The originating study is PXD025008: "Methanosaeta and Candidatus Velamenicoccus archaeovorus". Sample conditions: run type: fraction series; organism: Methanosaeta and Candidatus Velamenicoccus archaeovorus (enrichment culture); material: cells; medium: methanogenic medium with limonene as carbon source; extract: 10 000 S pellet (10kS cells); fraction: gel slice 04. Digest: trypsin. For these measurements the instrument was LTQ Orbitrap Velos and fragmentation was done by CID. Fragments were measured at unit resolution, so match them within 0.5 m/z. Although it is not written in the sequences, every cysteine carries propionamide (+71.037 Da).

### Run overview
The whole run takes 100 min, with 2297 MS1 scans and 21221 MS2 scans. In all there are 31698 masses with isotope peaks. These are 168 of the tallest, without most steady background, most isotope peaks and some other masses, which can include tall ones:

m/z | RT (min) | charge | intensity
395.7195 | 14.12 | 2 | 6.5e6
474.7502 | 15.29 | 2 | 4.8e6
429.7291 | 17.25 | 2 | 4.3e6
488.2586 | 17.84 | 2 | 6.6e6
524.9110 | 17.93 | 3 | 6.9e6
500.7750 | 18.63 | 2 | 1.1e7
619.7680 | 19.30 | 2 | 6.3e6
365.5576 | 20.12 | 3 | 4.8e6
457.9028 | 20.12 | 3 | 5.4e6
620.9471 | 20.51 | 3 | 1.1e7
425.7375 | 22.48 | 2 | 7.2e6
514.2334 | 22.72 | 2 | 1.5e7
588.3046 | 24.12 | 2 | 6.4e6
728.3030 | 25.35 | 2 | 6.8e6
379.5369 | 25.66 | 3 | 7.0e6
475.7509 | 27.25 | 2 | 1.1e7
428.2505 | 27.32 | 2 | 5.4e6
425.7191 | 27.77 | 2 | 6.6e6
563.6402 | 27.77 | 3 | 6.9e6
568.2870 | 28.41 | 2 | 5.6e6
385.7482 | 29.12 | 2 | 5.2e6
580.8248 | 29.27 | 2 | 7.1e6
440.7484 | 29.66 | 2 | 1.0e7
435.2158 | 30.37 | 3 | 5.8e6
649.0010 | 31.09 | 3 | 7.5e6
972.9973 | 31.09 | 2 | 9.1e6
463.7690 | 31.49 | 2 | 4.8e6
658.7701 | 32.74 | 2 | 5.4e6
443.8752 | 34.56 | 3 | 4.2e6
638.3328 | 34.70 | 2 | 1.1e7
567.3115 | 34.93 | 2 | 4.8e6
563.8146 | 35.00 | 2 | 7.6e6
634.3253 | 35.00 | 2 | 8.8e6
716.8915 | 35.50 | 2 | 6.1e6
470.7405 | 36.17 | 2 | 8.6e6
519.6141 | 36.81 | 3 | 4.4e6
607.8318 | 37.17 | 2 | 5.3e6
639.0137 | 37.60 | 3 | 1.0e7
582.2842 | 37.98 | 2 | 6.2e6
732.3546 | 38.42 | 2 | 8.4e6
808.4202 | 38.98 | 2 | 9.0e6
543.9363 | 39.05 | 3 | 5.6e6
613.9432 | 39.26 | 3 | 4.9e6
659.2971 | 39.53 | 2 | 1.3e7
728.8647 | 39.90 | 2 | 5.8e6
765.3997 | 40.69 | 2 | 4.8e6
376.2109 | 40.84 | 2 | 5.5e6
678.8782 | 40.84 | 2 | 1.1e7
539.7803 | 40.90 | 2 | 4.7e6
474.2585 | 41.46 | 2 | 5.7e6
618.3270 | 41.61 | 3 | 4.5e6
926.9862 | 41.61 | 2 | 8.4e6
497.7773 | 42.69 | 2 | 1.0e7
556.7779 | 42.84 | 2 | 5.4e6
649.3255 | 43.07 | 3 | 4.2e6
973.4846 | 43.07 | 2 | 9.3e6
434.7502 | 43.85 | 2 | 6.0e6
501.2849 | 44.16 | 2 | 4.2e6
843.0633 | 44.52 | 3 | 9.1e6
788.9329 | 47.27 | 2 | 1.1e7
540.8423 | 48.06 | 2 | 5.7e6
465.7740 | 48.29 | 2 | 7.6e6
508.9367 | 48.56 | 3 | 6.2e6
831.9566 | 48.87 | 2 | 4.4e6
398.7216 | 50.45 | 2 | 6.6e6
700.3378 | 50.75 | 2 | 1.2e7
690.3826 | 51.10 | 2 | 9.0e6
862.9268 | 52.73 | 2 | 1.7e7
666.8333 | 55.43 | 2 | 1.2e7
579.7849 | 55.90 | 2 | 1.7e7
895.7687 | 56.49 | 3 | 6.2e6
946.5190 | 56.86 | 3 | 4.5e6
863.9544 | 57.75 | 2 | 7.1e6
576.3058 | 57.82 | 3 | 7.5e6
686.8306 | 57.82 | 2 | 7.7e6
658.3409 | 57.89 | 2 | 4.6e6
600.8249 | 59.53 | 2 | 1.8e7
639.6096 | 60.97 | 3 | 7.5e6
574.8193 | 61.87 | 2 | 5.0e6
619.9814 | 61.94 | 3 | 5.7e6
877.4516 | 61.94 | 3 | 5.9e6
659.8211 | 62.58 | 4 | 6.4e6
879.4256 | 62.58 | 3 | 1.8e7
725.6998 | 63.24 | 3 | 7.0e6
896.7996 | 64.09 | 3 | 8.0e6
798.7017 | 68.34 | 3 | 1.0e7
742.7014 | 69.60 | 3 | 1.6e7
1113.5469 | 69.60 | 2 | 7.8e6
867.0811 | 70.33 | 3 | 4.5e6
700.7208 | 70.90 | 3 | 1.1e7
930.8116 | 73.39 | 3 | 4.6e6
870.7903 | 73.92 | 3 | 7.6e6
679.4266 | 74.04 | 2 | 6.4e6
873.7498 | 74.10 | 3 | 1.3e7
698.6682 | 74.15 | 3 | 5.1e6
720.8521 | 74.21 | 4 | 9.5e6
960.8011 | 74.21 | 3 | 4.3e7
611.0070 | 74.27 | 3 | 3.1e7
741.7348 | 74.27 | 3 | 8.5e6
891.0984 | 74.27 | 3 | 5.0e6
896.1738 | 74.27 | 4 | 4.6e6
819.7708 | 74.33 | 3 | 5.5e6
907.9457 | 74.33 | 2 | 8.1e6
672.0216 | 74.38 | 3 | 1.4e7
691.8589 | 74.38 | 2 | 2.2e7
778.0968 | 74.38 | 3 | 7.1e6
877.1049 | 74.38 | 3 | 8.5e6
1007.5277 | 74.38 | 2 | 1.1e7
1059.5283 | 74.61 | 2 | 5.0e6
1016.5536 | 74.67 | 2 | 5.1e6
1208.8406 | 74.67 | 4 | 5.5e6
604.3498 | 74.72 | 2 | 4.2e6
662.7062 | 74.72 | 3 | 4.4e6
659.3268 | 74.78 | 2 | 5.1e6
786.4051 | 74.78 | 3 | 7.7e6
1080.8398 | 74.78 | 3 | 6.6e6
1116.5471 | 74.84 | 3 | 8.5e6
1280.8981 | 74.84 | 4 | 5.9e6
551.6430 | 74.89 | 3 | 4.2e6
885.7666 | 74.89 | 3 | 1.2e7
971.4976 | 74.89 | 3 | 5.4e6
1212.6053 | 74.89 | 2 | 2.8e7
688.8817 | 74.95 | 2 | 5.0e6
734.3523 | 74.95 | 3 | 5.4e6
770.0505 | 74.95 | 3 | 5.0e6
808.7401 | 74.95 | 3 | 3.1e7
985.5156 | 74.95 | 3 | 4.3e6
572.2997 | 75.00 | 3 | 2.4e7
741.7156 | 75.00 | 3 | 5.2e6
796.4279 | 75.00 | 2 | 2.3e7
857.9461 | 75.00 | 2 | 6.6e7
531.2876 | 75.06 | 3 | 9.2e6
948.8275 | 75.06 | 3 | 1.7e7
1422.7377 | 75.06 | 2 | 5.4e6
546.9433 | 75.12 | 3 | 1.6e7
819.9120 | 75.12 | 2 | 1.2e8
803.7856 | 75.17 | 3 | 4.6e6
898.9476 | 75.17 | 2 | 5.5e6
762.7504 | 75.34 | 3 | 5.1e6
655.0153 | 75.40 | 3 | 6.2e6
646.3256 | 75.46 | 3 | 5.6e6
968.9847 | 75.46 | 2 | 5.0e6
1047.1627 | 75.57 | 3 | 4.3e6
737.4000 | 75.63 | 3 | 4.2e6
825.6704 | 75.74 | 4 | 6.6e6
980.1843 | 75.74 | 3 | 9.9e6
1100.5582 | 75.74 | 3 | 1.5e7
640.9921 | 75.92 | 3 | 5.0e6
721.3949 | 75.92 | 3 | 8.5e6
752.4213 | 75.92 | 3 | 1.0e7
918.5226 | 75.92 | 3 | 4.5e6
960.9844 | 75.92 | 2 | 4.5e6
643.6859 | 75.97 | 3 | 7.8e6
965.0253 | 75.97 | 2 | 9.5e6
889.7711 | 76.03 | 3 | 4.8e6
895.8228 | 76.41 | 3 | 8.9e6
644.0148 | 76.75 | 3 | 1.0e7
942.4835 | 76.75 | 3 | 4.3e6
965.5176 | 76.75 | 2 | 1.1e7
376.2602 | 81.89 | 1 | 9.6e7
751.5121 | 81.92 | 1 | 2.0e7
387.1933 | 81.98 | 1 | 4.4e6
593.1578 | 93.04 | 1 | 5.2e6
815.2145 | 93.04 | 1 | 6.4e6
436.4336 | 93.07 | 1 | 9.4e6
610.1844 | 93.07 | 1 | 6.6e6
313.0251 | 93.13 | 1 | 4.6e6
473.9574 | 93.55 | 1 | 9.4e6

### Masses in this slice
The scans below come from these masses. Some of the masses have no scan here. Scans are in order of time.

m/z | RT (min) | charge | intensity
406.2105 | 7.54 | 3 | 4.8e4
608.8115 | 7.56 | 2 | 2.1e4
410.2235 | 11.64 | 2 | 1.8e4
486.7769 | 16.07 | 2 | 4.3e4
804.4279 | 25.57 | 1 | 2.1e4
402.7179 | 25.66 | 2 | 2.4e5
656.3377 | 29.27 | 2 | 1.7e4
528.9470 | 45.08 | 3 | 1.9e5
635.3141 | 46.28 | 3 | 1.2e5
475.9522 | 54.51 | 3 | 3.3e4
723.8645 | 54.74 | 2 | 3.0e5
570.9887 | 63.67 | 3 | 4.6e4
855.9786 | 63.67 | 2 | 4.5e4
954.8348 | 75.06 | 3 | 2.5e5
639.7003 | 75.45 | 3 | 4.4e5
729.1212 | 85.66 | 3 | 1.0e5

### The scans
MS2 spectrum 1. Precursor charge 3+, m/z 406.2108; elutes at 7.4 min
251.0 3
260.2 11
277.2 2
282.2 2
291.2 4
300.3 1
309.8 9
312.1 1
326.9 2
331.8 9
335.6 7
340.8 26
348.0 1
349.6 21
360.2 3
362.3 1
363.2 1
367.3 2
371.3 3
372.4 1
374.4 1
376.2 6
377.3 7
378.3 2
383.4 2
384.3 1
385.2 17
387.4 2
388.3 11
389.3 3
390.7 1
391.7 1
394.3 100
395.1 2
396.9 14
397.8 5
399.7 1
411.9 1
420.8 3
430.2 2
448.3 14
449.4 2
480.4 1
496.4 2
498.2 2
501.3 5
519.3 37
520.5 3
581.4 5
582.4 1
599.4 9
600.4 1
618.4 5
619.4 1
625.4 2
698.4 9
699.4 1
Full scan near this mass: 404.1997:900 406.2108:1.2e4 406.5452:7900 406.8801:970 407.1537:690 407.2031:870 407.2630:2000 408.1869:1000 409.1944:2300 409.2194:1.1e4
Putative IDs: {"AHTTSTVAATEK": "almost certain, 99%"}
Assigned peaks: 260.2 is y5²⁺, 291.2 is b6-H2O²⁺, 309.8 is y6²⁺, 340.8 is b7-H2O²⁺, 349.6 is b7²⁺, 377.3 is y3, 378.3 is y3 isotope, 385.2 is b8²⁺, 420.8 is b9²⁺, 448.3 is y4, 449.4 is y4 isotope, 501.3 is y5-H2O, 519.3 is y5, 520.5 is y5 isotope, 581.4 is b6-H2O, 582.4 is b6-H2O isotope, 599.4 is b6, 600.4 is b6 isotope, 618.4 is y6, 619.4 is y6 isotope, 698.4 is b7, 699.4 is b7 isotope

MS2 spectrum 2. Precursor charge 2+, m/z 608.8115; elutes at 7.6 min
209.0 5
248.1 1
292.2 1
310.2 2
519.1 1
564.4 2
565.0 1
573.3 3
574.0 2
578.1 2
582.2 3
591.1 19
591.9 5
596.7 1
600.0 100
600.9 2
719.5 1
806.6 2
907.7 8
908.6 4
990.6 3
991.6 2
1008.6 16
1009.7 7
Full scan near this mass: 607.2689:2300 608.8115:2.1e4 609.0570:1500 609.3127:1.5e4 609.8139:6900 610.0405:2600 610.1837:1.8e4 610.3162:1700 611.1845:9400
Putative IDs: {"AHTTSTVAATEK": "almost certain, 99%"}
Assigned peaks: 209.0 is b2, 573.3 is y11²⁺, 582.2 is b6-NH3, 600.0 is precursor-H2O²⁺, 806.6 is y8, 907.7 is y9, 908.6 is y9 isotope, 990.6 is y10-H2O, 1008.6 is y10, 1009.7 is y10 isotope

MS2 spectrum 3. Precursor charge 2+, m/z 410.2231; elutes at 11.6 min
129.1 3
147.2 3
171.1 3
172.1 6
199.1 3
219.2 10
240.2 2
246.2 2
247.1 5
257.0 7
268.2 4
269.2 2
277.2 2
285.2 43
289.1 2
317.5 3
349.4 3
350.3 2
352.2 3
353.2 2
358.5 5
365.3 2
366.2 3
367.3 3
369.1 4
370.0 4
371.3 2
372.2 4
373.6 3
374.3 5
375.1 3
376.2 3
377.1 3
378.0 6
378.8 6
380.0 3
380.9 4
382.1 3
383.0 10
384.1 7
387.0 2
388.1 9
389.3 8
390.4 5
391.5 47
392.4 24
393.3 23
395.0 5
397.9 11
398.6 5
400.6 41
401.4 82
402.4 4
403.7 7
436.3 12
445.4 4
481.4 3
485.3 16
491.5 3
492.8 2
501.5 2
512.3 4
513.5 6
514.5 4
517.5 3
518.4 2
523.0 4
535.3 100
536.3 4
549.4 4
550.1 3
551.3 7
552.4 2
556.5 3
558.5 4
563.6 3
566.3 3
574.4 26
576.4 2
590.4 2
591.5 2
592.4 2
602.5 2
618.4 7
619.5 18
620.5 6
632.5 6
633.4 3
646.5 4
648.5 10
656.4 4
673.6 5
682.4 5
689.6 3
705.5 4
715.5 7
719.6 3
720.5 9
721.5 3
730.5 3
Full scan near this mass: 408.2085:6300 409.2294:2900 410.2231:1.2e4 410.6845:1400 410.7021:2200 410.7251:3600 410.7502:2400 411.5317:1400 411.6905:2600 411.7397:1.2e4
Putative IDs: {"NGIVM(ox)AAK": "almost certain, 99%"}
Assigned peaks: 147.2 is y1, 172.1 is b2, 285.2 is b3, 367.3 is b4-NH3, 401.4 is precursor-H2O²⁺, 436.3 is y4, 535.3 is y5, 536.3 is y5 isotope, 602.5 is b6, 648.5 is y6, 656.4 is b7-NH3, 705.5 is y7

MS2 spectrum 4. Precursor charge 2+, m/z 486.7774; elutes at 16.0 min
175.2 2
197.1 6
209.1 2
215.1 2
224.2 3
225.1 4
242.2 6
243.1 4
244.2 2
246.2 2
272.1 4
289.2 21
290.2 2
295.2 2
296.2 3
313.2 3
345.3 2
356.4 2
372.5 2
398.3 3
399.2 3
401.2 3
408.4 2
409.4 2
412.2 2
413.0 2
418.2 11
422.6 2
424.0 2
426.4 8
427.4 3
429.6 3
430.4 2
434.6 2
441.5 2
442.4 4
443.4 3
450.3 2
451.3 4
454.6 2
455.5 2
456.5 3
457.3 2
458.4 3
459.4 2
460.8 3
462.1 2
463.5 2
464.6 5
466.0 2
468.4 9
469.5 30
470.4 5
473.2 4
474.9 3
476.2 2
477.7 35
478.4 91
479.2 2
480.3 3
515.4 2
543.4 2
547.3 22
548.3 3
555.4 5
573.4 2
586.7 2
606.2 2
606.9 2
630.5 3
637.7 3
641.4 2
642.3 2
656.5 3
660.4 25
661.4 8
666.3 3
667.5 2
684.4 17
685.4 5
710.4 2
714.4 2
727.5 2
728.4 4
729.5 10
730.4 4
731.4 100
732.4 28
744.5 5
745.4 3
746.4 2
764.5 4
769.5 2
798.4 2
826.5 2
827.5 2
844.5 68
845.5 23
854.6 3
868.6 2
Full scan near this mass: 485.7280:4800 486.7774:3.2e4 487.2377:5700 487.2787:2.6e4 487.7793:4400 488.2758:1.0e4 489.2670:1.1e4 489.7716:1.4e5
Putative IDs: {"KLALEENR": "almost certain, 99%"}
Assigned peaks: 175.2 is y1, 224.2 is b2-H2O, 225.1 is b2-NH3, 242.2 is b2, 289.2 is y2, 295.2 is b3-H2O, 296.2 is b3-NH3, 313.2 is b3, 401.2 is y3-NH3, 409.4 is b4-NH3, 418.2 is y3, 426.4 is b4, 427.4 is b4 isotope, 477.7 is precursor-H2O²⁺, 547.3 is y4, 548.3 is y4 isotope, 555.4 is b5, 660.4 is y5, 661.4 is y5 isotope, 666.3 is b6-H2O, 684.4 is b6, 685.4 is b6 isotope, 731.4 is y6, 732.4 is y6 isotope, 844.5 is y7, 845.5 is y7 isotope

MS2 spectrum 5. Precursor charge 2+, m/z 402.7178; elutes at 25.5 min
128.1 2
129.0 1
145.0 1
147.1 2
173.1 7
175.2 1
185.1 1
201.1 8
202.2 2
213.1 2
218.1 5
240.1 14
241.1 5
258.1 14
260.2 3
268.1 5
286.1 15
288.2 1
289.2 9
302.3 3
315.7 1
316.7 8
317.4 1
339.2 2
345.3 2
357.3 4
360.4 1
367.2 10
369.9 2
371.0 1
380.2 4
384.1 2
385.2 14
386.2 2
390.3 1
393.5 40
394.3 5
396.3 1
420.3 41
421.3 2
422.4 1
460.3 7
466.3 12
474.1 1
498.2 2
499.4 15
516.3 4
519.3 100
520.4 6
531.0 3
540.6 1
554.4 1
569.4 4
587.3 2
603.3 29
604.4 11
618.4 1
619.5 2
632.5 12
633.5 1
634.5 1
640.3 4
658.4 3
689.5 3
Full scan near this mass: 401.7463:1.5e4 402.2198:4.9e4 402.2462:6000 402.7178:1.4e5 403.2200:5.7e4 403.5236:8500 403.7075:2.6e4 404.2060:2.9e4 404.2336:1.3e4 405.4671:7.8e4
Putative IDs: {"N(deam)GIVMAAK": "almost certain, 99%"}
Assigned peaks: 147.1 is y1, 173.1 is b2, 201.1 is y2-NH3, 218.1 is y2, 258.1 is a3, 260.2 is y5²⁺, 268.1 is b3-H2O, 286.1 is b3, 289.2 is y3, 316.7 is y6²⁺, 345.3 is y7²⁺, 367.2 is b4-H2O, 385.2 is b4, 386.2 is b4 isotope, 393.5 is precursor-H2O²⁺, 420.3 is y4, 421.3 is y4 isotope, 498.2 is b5-H2O, 516.3 is b5, 519.3 is y5, 520.4 is y5 isotope, 569.4 is b6-H2O, 587.3 is b6, 632.5 is y6, 633.5 is y6 isotope, 640.3 is b7-H2O, 658.4 is b7, 689.5 is y7

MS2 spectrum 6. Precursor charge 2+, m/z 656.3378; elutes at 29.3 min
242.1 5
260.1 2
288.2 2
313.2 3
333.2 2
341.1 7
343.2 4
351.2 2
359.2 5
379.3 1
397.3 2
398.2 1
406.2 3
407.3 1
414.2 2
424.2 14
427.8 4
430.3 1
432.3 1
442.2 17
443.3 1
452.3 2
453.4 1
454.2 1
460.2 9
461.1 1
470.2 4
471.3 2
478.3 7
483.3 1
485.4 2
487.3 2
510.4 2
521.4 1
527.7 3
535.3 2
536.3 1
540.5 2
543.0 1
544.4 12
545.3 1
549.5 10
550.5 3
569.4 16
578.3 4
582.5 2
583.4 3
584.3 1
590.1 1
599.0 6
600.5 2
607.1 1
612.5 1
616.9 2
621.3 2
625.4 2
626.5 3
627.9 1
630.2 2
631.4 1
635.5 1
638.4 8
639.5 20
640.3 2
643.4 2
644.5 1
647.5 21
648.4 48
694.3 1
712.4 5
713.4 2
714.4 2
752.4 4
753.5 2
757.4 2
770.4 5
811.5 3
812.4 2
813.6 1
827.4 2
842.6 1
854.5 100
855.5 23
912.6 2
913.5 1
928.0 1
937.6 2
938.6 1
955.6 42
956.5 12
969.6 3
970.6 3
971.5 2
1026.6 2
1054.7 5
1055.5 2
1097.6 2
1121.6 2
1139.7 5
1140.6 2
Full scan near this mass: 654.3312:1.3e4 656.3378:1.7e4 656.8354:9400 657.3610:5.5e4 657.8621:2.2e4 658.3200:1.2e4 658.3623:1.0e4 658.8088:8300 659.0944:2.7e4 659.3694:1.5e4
Putative IDs: {"DVGAGTVELHTGR": "highly likely, 90%"}
Assigned peaks: 343.2 is b4, 406.2 is y7²⁺, 452.3 is y4-H2O, 470.2 is y4, 471.3 is y4 isotope, 549.5 is y11²⁺, 569.4 is b12²⁺, 583.4 is y5, 584.3 is y5 isotope, 599.0 is y12²⁺, 647.5 is precursor-H2O²⁺, 712.4 is y6, 713.4 is y6 isotope, 811.5 is y7, 912.6 is y8, 913.5 is y8 isotope, 969.6 is y9

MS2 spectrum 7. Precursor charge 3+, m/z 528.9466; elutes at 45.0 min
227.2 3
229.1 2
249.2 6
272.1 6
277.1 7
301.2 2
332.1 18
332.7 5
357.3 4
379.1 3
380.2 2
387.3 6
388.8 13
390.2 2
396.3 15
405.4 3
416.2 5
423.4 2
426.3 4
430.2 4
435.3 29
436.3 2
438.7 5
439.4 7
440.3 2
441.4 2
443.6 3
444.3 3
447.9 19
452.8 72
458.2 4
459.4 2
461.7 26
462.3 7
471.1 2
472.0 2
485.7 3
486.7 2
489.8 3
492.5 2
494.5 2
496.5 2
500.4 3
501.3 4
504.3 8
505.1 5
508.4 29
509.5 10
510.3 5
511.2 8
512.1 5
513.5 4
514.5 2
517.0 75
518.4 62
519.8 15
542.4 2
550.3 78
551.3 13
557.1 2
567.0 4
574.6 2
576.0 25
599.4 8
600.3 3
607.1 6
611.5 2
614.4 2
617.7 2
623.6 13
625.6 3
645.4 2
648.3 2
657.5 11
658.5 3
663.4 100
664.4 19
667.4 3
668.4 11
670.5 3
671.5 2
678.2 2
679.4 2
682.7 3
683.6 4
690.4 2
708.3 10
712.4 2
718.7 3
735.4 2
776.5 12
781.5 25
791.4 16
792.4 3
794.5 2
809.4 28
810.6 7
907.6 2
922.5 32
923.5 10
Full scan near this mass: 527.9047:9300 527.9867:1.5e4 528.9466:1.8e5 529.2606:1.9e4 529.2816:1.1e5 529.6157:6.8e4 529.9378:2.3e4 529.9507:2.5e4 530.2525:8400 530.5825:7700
Putative IDs: {"KEVSYTTIIDYPR": "almost certain, 99%"}
Assigned peaks: 332.1 is y5²⁺, 357.3 is b3, 388.8 is y6²⁺, 396.3 is b7-H2O²⁺, 426.3 is b4-H2O, 435.3 is y3, 436.3 is y3 isotope, 444.3 is b4, 452.8 is b8-H2O²⁺, 461.7 is b8²⁺, 489.8 is y8²⁺, 518.4 is b9²⁺, 550.3 is y4, 551.3 is y4 isotope, 576.0 is b10²⁺, 645.4 is y5-H2O, 657.5 is b11²⁺, 663.4 is y5, 708.3 is b6, 776.5 is y6, 791.4 is b7-H2O, 809.4 is b7, 810.6 is b7 isotope, 922.5 is b8, 923.5 is b8 isotope

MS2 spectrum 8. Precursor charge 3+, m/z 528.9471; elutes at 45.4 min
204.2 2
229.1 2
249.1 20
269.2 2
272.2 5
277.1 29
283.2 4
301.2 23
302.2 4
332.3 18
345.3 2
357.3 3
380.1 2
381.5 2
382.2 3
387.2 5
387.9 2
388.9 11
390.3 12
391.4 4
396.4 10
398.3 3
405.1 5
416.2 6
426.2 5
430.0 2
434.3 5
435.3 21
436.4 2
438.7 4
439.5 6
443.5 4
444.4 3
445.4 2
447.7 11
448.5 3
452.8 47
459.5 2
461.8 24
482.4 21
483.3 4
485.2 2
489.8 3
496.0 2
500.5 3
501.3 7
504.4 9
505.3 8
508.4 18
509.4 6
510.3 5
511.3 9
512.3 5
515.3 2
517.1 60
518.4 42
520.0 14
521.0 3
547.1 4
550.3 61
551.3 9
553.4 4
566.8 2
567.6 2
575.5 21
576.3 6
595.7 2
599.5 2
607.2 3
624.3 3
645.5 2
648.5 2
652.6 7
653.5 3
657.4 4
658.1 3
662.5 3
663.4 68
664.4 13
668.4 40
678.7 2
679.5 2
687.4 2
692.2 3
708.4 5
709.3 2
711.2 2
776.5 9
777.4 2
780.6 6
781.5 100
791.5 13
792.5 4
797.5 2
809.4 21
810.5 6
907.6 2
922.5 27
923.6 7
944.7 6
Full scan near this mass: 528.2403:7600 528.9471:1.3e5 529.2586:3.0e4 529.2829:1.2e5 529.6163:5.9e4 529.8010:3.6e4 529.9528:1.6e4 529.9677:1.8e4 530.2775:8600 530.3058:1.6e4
Same precursor as scan 7 and at about the same time. Shared peaks include that scan's b11²⁺, y3, y4, y5, y5²⁺, y6, y6²⁺ and y8²⁺.
Putative IDs: {"KEVSYTTIIDYPR": "almost certain, 99%"}
Assigned peaks: 272.2 is y2, 332.3 is y5²⁺, 357.3 is b3, 388.9 is y6²⁺, 396.4 is b7-H2O²⁺, 435.3 is y3, 436.4 is y3 isotope, 452.8 is b8-H2O²⁺, 461.8 is b8²⁺, 489.8 is y8²⁺, 518.4 is b9²⁺, 550.3 is y4, 551.3 is y4 isotope, 657.4 is b11²⁺, 663.4 is y5, 708.4 is b6, 709.3 is b6 isotope, 776.5 is y6, 777.4 is y6 isotope, 791.5 is b7-H2O, 792.5 is b7-H2O isotope, 809.4 is b7, 810.5 is b7 isotope, 922.5 is b8, 923.6 is b8 isotope

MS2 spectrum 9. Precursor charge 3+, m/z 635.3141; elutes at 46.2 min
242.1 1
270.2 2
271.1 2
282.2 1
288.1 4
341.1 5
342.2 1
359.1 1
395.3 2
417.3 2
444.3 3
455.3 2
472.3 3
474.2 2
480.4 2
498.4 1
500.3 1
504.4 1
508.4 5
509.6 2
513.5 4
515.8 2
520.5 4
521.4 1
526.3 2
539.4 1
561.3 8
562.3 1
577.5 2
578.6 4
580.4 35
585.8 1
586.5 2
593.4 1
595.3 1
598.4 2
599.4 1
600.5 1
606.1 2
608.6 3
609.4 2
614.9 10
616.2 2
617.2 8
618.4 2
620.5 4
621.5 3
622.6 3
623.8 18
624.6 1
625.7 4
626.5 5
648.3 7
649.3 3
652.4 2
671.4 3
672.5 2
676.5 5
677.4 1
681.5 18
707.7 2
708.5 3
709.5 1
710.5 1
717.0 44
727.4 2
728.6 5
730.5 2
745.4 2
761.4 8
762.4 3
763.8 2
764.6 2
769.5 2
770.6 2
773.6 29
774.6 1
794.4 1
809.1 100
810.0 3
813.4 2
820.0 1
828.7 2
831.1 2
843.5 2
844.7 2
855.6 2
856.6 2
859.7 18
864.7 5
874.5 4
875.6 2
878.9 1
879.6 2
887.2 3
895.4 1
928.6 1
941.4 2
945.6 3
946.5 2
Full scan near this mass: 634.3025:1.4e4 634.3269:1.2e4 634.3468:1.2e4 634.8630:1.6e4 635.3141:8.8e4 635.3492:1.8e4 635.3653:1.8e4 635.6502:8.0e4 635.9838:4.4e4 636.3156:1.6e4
Putative IDs: {"WTAIASDPDRDPLQYR": "almost certain, 99%"}
Assigned peaks: 288.1 is b2, 341.1 is b3-H2O, 472.3 is b4, 561.3 is y4-H2O, 562.3 is y4-H2O isotope, 580.4 is y9²⁺, 614.9 is b11²⁺, 676.5 is y5, 677.4 is y5 isotope, 681.5 is y11²⁺, 717.0 is y12²⁺, 745.4 is b7, 773.6 is y13²⁺, 809.1 is y14²⁺, 859.7 is y15²⁺

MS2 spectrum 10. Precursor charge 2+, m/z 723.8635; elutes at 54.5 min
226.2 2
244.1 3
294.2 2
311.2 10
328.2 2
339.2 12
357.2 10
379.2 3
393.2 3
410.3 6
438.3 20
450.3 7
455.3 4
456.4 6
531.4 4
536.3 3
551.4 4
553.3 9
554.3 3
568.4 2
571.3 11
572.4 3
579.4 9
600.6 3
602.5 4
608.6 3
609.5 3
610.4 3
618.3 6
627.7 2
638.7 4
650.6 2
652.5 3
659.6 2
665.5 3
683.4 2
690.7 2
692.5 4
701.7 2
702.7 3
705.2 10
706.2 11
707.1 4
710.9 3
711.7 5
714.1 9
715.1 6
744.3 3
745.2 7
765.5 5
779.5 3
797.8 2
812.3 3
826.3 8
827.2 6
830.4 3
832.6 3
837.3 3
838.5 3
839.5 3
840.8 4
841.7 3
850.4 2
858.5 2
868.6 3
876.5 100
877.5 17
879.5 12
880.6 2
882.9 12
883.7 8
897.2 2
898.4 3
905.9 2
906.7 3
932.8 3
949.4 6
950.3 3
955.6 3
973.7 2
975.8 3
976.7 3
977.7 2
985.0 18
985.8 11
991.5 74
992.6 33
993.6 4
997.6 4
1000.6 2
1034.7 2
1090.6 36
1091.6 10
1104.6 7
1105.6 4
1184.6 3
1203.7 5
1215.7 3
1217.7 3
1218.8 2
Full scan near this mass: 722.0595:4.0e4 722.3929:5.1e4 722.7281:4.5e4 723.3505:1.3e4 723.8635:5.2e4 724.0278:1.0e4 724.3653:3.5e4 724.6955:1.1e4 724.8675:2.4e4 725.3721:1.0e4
Putative IDs: {"ENIVDPSLEAFGR": "almost certain, 99%"}
Assigned peaks: 226.2 is b2-H2O, 244.1 is b2, 339.2 is b3-H2O, 357.2 is b3, 379.2 is y3, 438.3 is b4-H2O, 450.3 is y4, 456.4 is b4, 553.3 is b5-H2O, 571.3 is b5, 572.4 is b5 isotope, 579.4 is y5, 779.5 is y7, 858.5 is y8-H2O, 868.6 is b8, 876.5 is y8, 877.5 is y8 isotope, 991.5 is y9, 992.6 is y9 isotope, 997.6 is b9, 1090.6 is y10, 1091.6 is y10 isotope, 1203.7 is y11, 1215.7 is b11

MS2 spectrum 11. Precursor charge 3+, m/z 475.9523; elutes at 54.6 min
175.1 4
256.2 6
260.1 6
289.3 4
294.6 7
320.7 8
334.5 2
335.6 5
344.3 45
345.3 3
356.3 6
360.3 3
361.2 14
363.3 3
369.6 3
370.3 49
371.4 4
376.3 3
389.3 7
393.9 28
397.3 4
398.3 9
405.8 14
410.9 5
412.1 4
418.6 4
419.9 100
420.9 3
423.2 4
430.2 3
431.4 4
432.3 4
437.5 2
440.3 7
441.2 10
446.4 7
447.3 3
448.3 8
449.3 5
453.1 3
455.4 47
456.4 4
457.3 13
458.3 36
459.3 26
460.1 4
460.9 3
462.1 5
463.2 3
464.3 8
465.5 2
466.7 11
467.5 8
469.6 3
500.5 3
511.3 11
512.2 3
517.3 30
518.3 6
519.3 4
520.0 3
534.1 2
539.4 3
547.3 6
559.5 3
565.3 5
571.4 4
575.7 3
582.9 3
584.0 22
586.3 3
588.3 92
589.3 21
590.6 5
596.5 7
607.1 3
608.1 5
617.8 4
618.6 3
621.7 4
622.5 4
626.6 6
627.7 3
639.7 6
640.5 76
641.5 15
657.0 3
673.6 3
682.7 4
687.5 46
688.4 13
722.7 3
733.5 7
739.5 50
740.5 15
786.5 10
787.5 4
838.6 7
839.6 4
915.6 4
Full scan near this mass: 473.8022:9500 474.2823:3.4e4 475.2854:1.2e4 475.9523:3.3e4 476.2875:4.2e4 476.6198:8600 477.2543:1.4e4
Putative IDs: {"RQILEVVAQELK": "almost certain, 99%"}
Assigned peaks: 260.1 is y2, 320.7 is b5²⁺, 344.3 is y6²⁺, 361.2 is b6-H2O²⁺, 370.3 is b6²⁺ or a3, 389.3 is y3, 393.9 is y7²⁺, 398.3 is b3, 419.9 is b7²⁺, 455.4 is b8²⁺, 458.3 is y8²⁺, 511.3 is b4, 512.2 is b4 isotope, 517.3 is y4, 518.3 is y4 isotope, 584.0 is b10²⁺, 588.3 is y5, 589.3 is y5 isotope, 640.5 is b11²⁺, 687.5 is y6, 688.4 is y6 isotope, 739.5 is b6, 740.5 is b6 isotope, 786.5 is y7, 787.5 is y7 isotope, 838.6 is b7, 839.6 is b7 isotope, 915.6 is y8

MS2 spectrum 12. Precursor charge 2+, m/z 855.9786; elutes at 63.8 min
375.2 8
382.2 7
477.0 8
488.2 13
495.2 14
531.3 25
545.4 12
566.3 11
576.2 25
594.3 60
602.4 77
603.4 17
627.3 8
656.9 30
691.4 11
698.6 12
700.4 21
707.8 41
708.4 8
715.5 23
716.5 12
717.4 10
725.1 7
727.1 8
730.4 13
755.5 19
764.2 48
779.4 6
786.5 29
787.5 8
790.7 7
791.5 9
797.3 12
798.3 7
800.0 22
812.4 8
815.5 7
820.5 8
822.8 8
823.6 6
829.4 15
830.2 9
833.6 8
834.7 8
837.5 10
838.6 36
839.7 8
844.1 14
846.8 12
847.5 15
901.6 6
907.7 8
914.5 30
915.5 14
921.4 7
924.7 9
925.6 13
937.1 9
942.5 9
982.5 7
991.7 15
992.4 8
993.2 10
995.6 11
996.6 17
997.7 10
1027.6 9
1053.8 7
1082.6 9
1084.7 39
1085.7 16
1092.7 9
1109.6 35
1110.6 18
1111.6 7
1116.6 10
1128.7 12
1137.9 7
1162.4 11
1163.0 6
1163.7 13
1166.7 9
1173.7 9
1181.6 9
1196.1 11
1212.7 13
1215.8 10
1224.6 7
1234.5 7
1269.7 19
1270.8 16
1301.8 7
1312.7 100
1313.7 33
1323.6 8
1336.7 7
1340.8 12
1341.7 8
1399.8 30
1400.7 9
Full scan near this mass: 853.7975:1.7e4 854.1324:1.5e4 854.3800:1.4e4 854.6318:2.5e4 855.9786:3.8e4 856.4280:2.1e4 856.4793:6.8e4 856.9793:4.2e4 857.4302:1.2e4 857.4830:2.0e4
Putative IDs: {"IAGEAGQGLQAIGGLLSR": "almost certain, 99%"}
Assigned peaks: 375.2 is y3, 488.2 is y4, 545.4 is y5, 602.4 is y6, 603.4 is y6 isotope, 627.3 is b7, 715.5 is y7, 716.5 is y7 isotope, 764.2 is y16²⁺, 779.4 is b9-H2O, 786.5 is y8, 787.5 is y8 isotope, 846.8 is precursor-H2O²⁺, 914.5 is y9, 915.5 is y9 isotope, 925.6 is b10, 996.6 is b11, 997.7 is b11 isotope, 1027.6 is y10, 1084.7 is y11, 1085.7 is y11 isotope, 1109.6 is b12, 1110.6 is b12 isotope, 1166.7 is b13, 1212.7 is y12, 1269.7 is y13, 1270.8 is y13 isotope, 1336.7 is b15, 1340.8 is y14, 1341.7 is y14 isotope

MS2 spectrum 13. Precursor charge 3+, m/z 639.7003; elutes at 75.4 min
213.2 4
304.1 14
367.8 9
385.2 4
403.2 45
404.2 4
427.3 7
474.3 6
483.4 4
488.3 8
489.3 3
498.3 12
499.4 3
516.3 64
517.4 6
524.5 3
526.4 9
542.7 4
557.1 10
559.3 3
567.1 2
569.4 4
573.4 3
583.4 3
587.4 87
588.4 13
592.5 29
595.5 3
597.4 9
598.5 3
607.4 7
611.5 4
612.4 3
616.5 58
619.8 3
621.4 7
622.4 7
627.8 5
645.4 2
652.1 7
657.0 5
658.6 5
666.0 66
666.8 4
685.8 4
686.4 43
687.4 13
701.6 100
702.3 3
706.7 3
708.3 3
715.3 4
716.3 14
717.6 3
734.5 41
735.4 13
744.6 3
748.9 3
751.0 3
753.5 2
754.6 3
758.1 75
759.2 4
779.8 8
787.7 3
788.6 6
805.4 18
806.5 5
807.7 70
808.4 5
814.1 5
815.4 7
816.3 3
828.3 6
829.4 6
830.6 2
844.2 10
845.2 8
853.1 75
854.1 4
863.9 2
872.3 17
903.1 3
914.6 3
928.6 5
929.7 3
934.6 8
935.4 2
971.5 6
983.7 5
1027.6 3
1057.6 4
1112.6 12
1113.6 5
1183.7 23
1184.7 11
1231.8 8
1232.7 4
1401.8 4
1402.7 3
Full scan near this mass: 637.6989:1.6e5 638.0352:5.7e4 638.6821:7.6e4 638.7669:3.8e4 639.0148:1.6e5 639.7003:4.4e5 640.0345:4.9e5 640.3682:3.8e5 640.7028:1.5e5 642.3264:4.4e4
Putative IDs: {"LVFGAVVPSLEAFALVER": "almost certain, 99%"}
Assigned peaks: 213.2 is b2, 304.1 is y2, 367.8 is y6²⁺, 403.2 is y3, 404.2 is y3 isotope, 488.3 is b5, 489.3 is b5 isotope, 498.3 is y4-H2O, 499.4 is y4-H2O isotope, 516.3 is y4, 517.4 is y4 isotope, 557.1 is b11²⁺, 587.4 is y5 or b6, 592.5 is b12²⁺, 616.5 is y11²⁺, 666.0 is y12²⁺ or b13²⁺, 686.4 is b7, 687.4 is b7 isotope, 701.6 is b14²⁺, 734.5 is y6, 735.4 is y6 isotope, 751.0 is y14²⁺, 758.1 is b15²⁺, 805.4 is y7, 806.5 is y7 isotope, 807.7 is b16²⁺, 844.2 is y16-H2O²⁺, 853.1 is y16²⁺, 872.3 is b17²⁺, 934.6 is y8, 935.4 is y8 isotope, 983.7 is b10, 1112.6 is b11, 1113.6 is b11 isotope, 1183.7 is b12, 1184.7 is b12 isotope, 1231.8 is y11, 1232.7 is y11 isotope, 1401.8 is b14, 1402.7 is b14 isotope

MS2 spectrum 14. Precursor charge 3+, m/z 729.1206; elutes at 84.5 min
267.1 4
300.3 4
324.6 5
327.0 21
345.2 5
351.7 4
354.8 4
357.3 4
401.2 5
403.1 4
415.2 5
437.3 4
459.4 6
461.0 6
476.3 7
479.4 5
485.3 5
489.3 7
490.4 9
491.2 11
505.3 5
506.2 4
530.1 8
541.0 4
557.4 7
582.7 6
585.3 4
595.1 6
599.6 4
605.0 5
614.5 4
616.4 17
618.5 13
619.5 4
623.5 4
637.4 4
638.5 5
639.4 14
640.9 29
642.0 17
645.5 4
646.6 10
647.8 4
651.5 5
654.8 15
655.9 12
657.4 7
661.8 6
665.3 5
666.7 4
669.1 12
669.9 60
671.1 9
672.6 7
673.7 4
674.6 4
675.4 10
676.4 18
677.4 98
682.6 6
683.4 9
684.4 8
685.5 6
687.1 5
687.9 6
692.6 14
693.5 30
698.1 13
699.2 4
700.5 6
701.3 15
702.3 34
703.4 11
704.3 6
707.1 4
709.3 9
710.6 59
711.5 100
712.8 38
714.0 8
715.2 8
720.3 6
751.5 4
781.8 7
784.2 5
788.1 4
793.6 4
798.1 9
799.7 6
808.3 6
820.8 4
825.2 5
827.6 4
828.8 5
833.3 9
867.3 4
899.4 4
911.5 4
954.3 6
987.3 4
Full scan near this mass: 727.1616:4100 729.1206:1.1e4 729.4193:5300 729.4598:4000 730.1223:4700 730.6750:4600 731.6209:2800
Putative IDs: unassigned

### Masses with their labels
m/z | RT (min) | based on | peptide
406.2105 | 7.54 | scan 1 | AHTTSTVAATEK
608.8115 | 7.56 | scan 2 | AHTTSTVAATEK
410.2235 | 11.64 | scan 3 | NGIVM(ox)AAK
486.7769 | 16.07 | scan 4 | KLALEENR
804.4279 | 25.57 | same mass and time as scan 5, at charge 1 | N(deam)GIVMAAK
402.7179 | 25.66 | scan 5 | N(deam)GIVMAAK
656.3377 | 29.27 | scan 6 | DVGAGTVELHTGR
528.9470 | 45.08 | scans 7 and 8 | KEVSYTTIIDYPR
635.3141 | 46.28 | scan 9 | WTAIASDPDRDPLQYR
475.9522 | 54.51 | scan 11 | RQILEVVAQELK
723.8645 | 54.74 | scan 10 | ENIVDPSLEAFGR
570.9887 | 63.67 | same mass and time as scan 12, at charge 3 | IAGEAGQGLQAIGGLLSR
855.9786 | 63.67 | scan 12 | IAGEAGQGLQAIGGLLSR
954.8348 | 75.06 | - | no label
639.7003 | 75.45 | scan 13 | LVFGAVVPSLEAFALVER
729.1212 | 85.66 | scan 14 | no label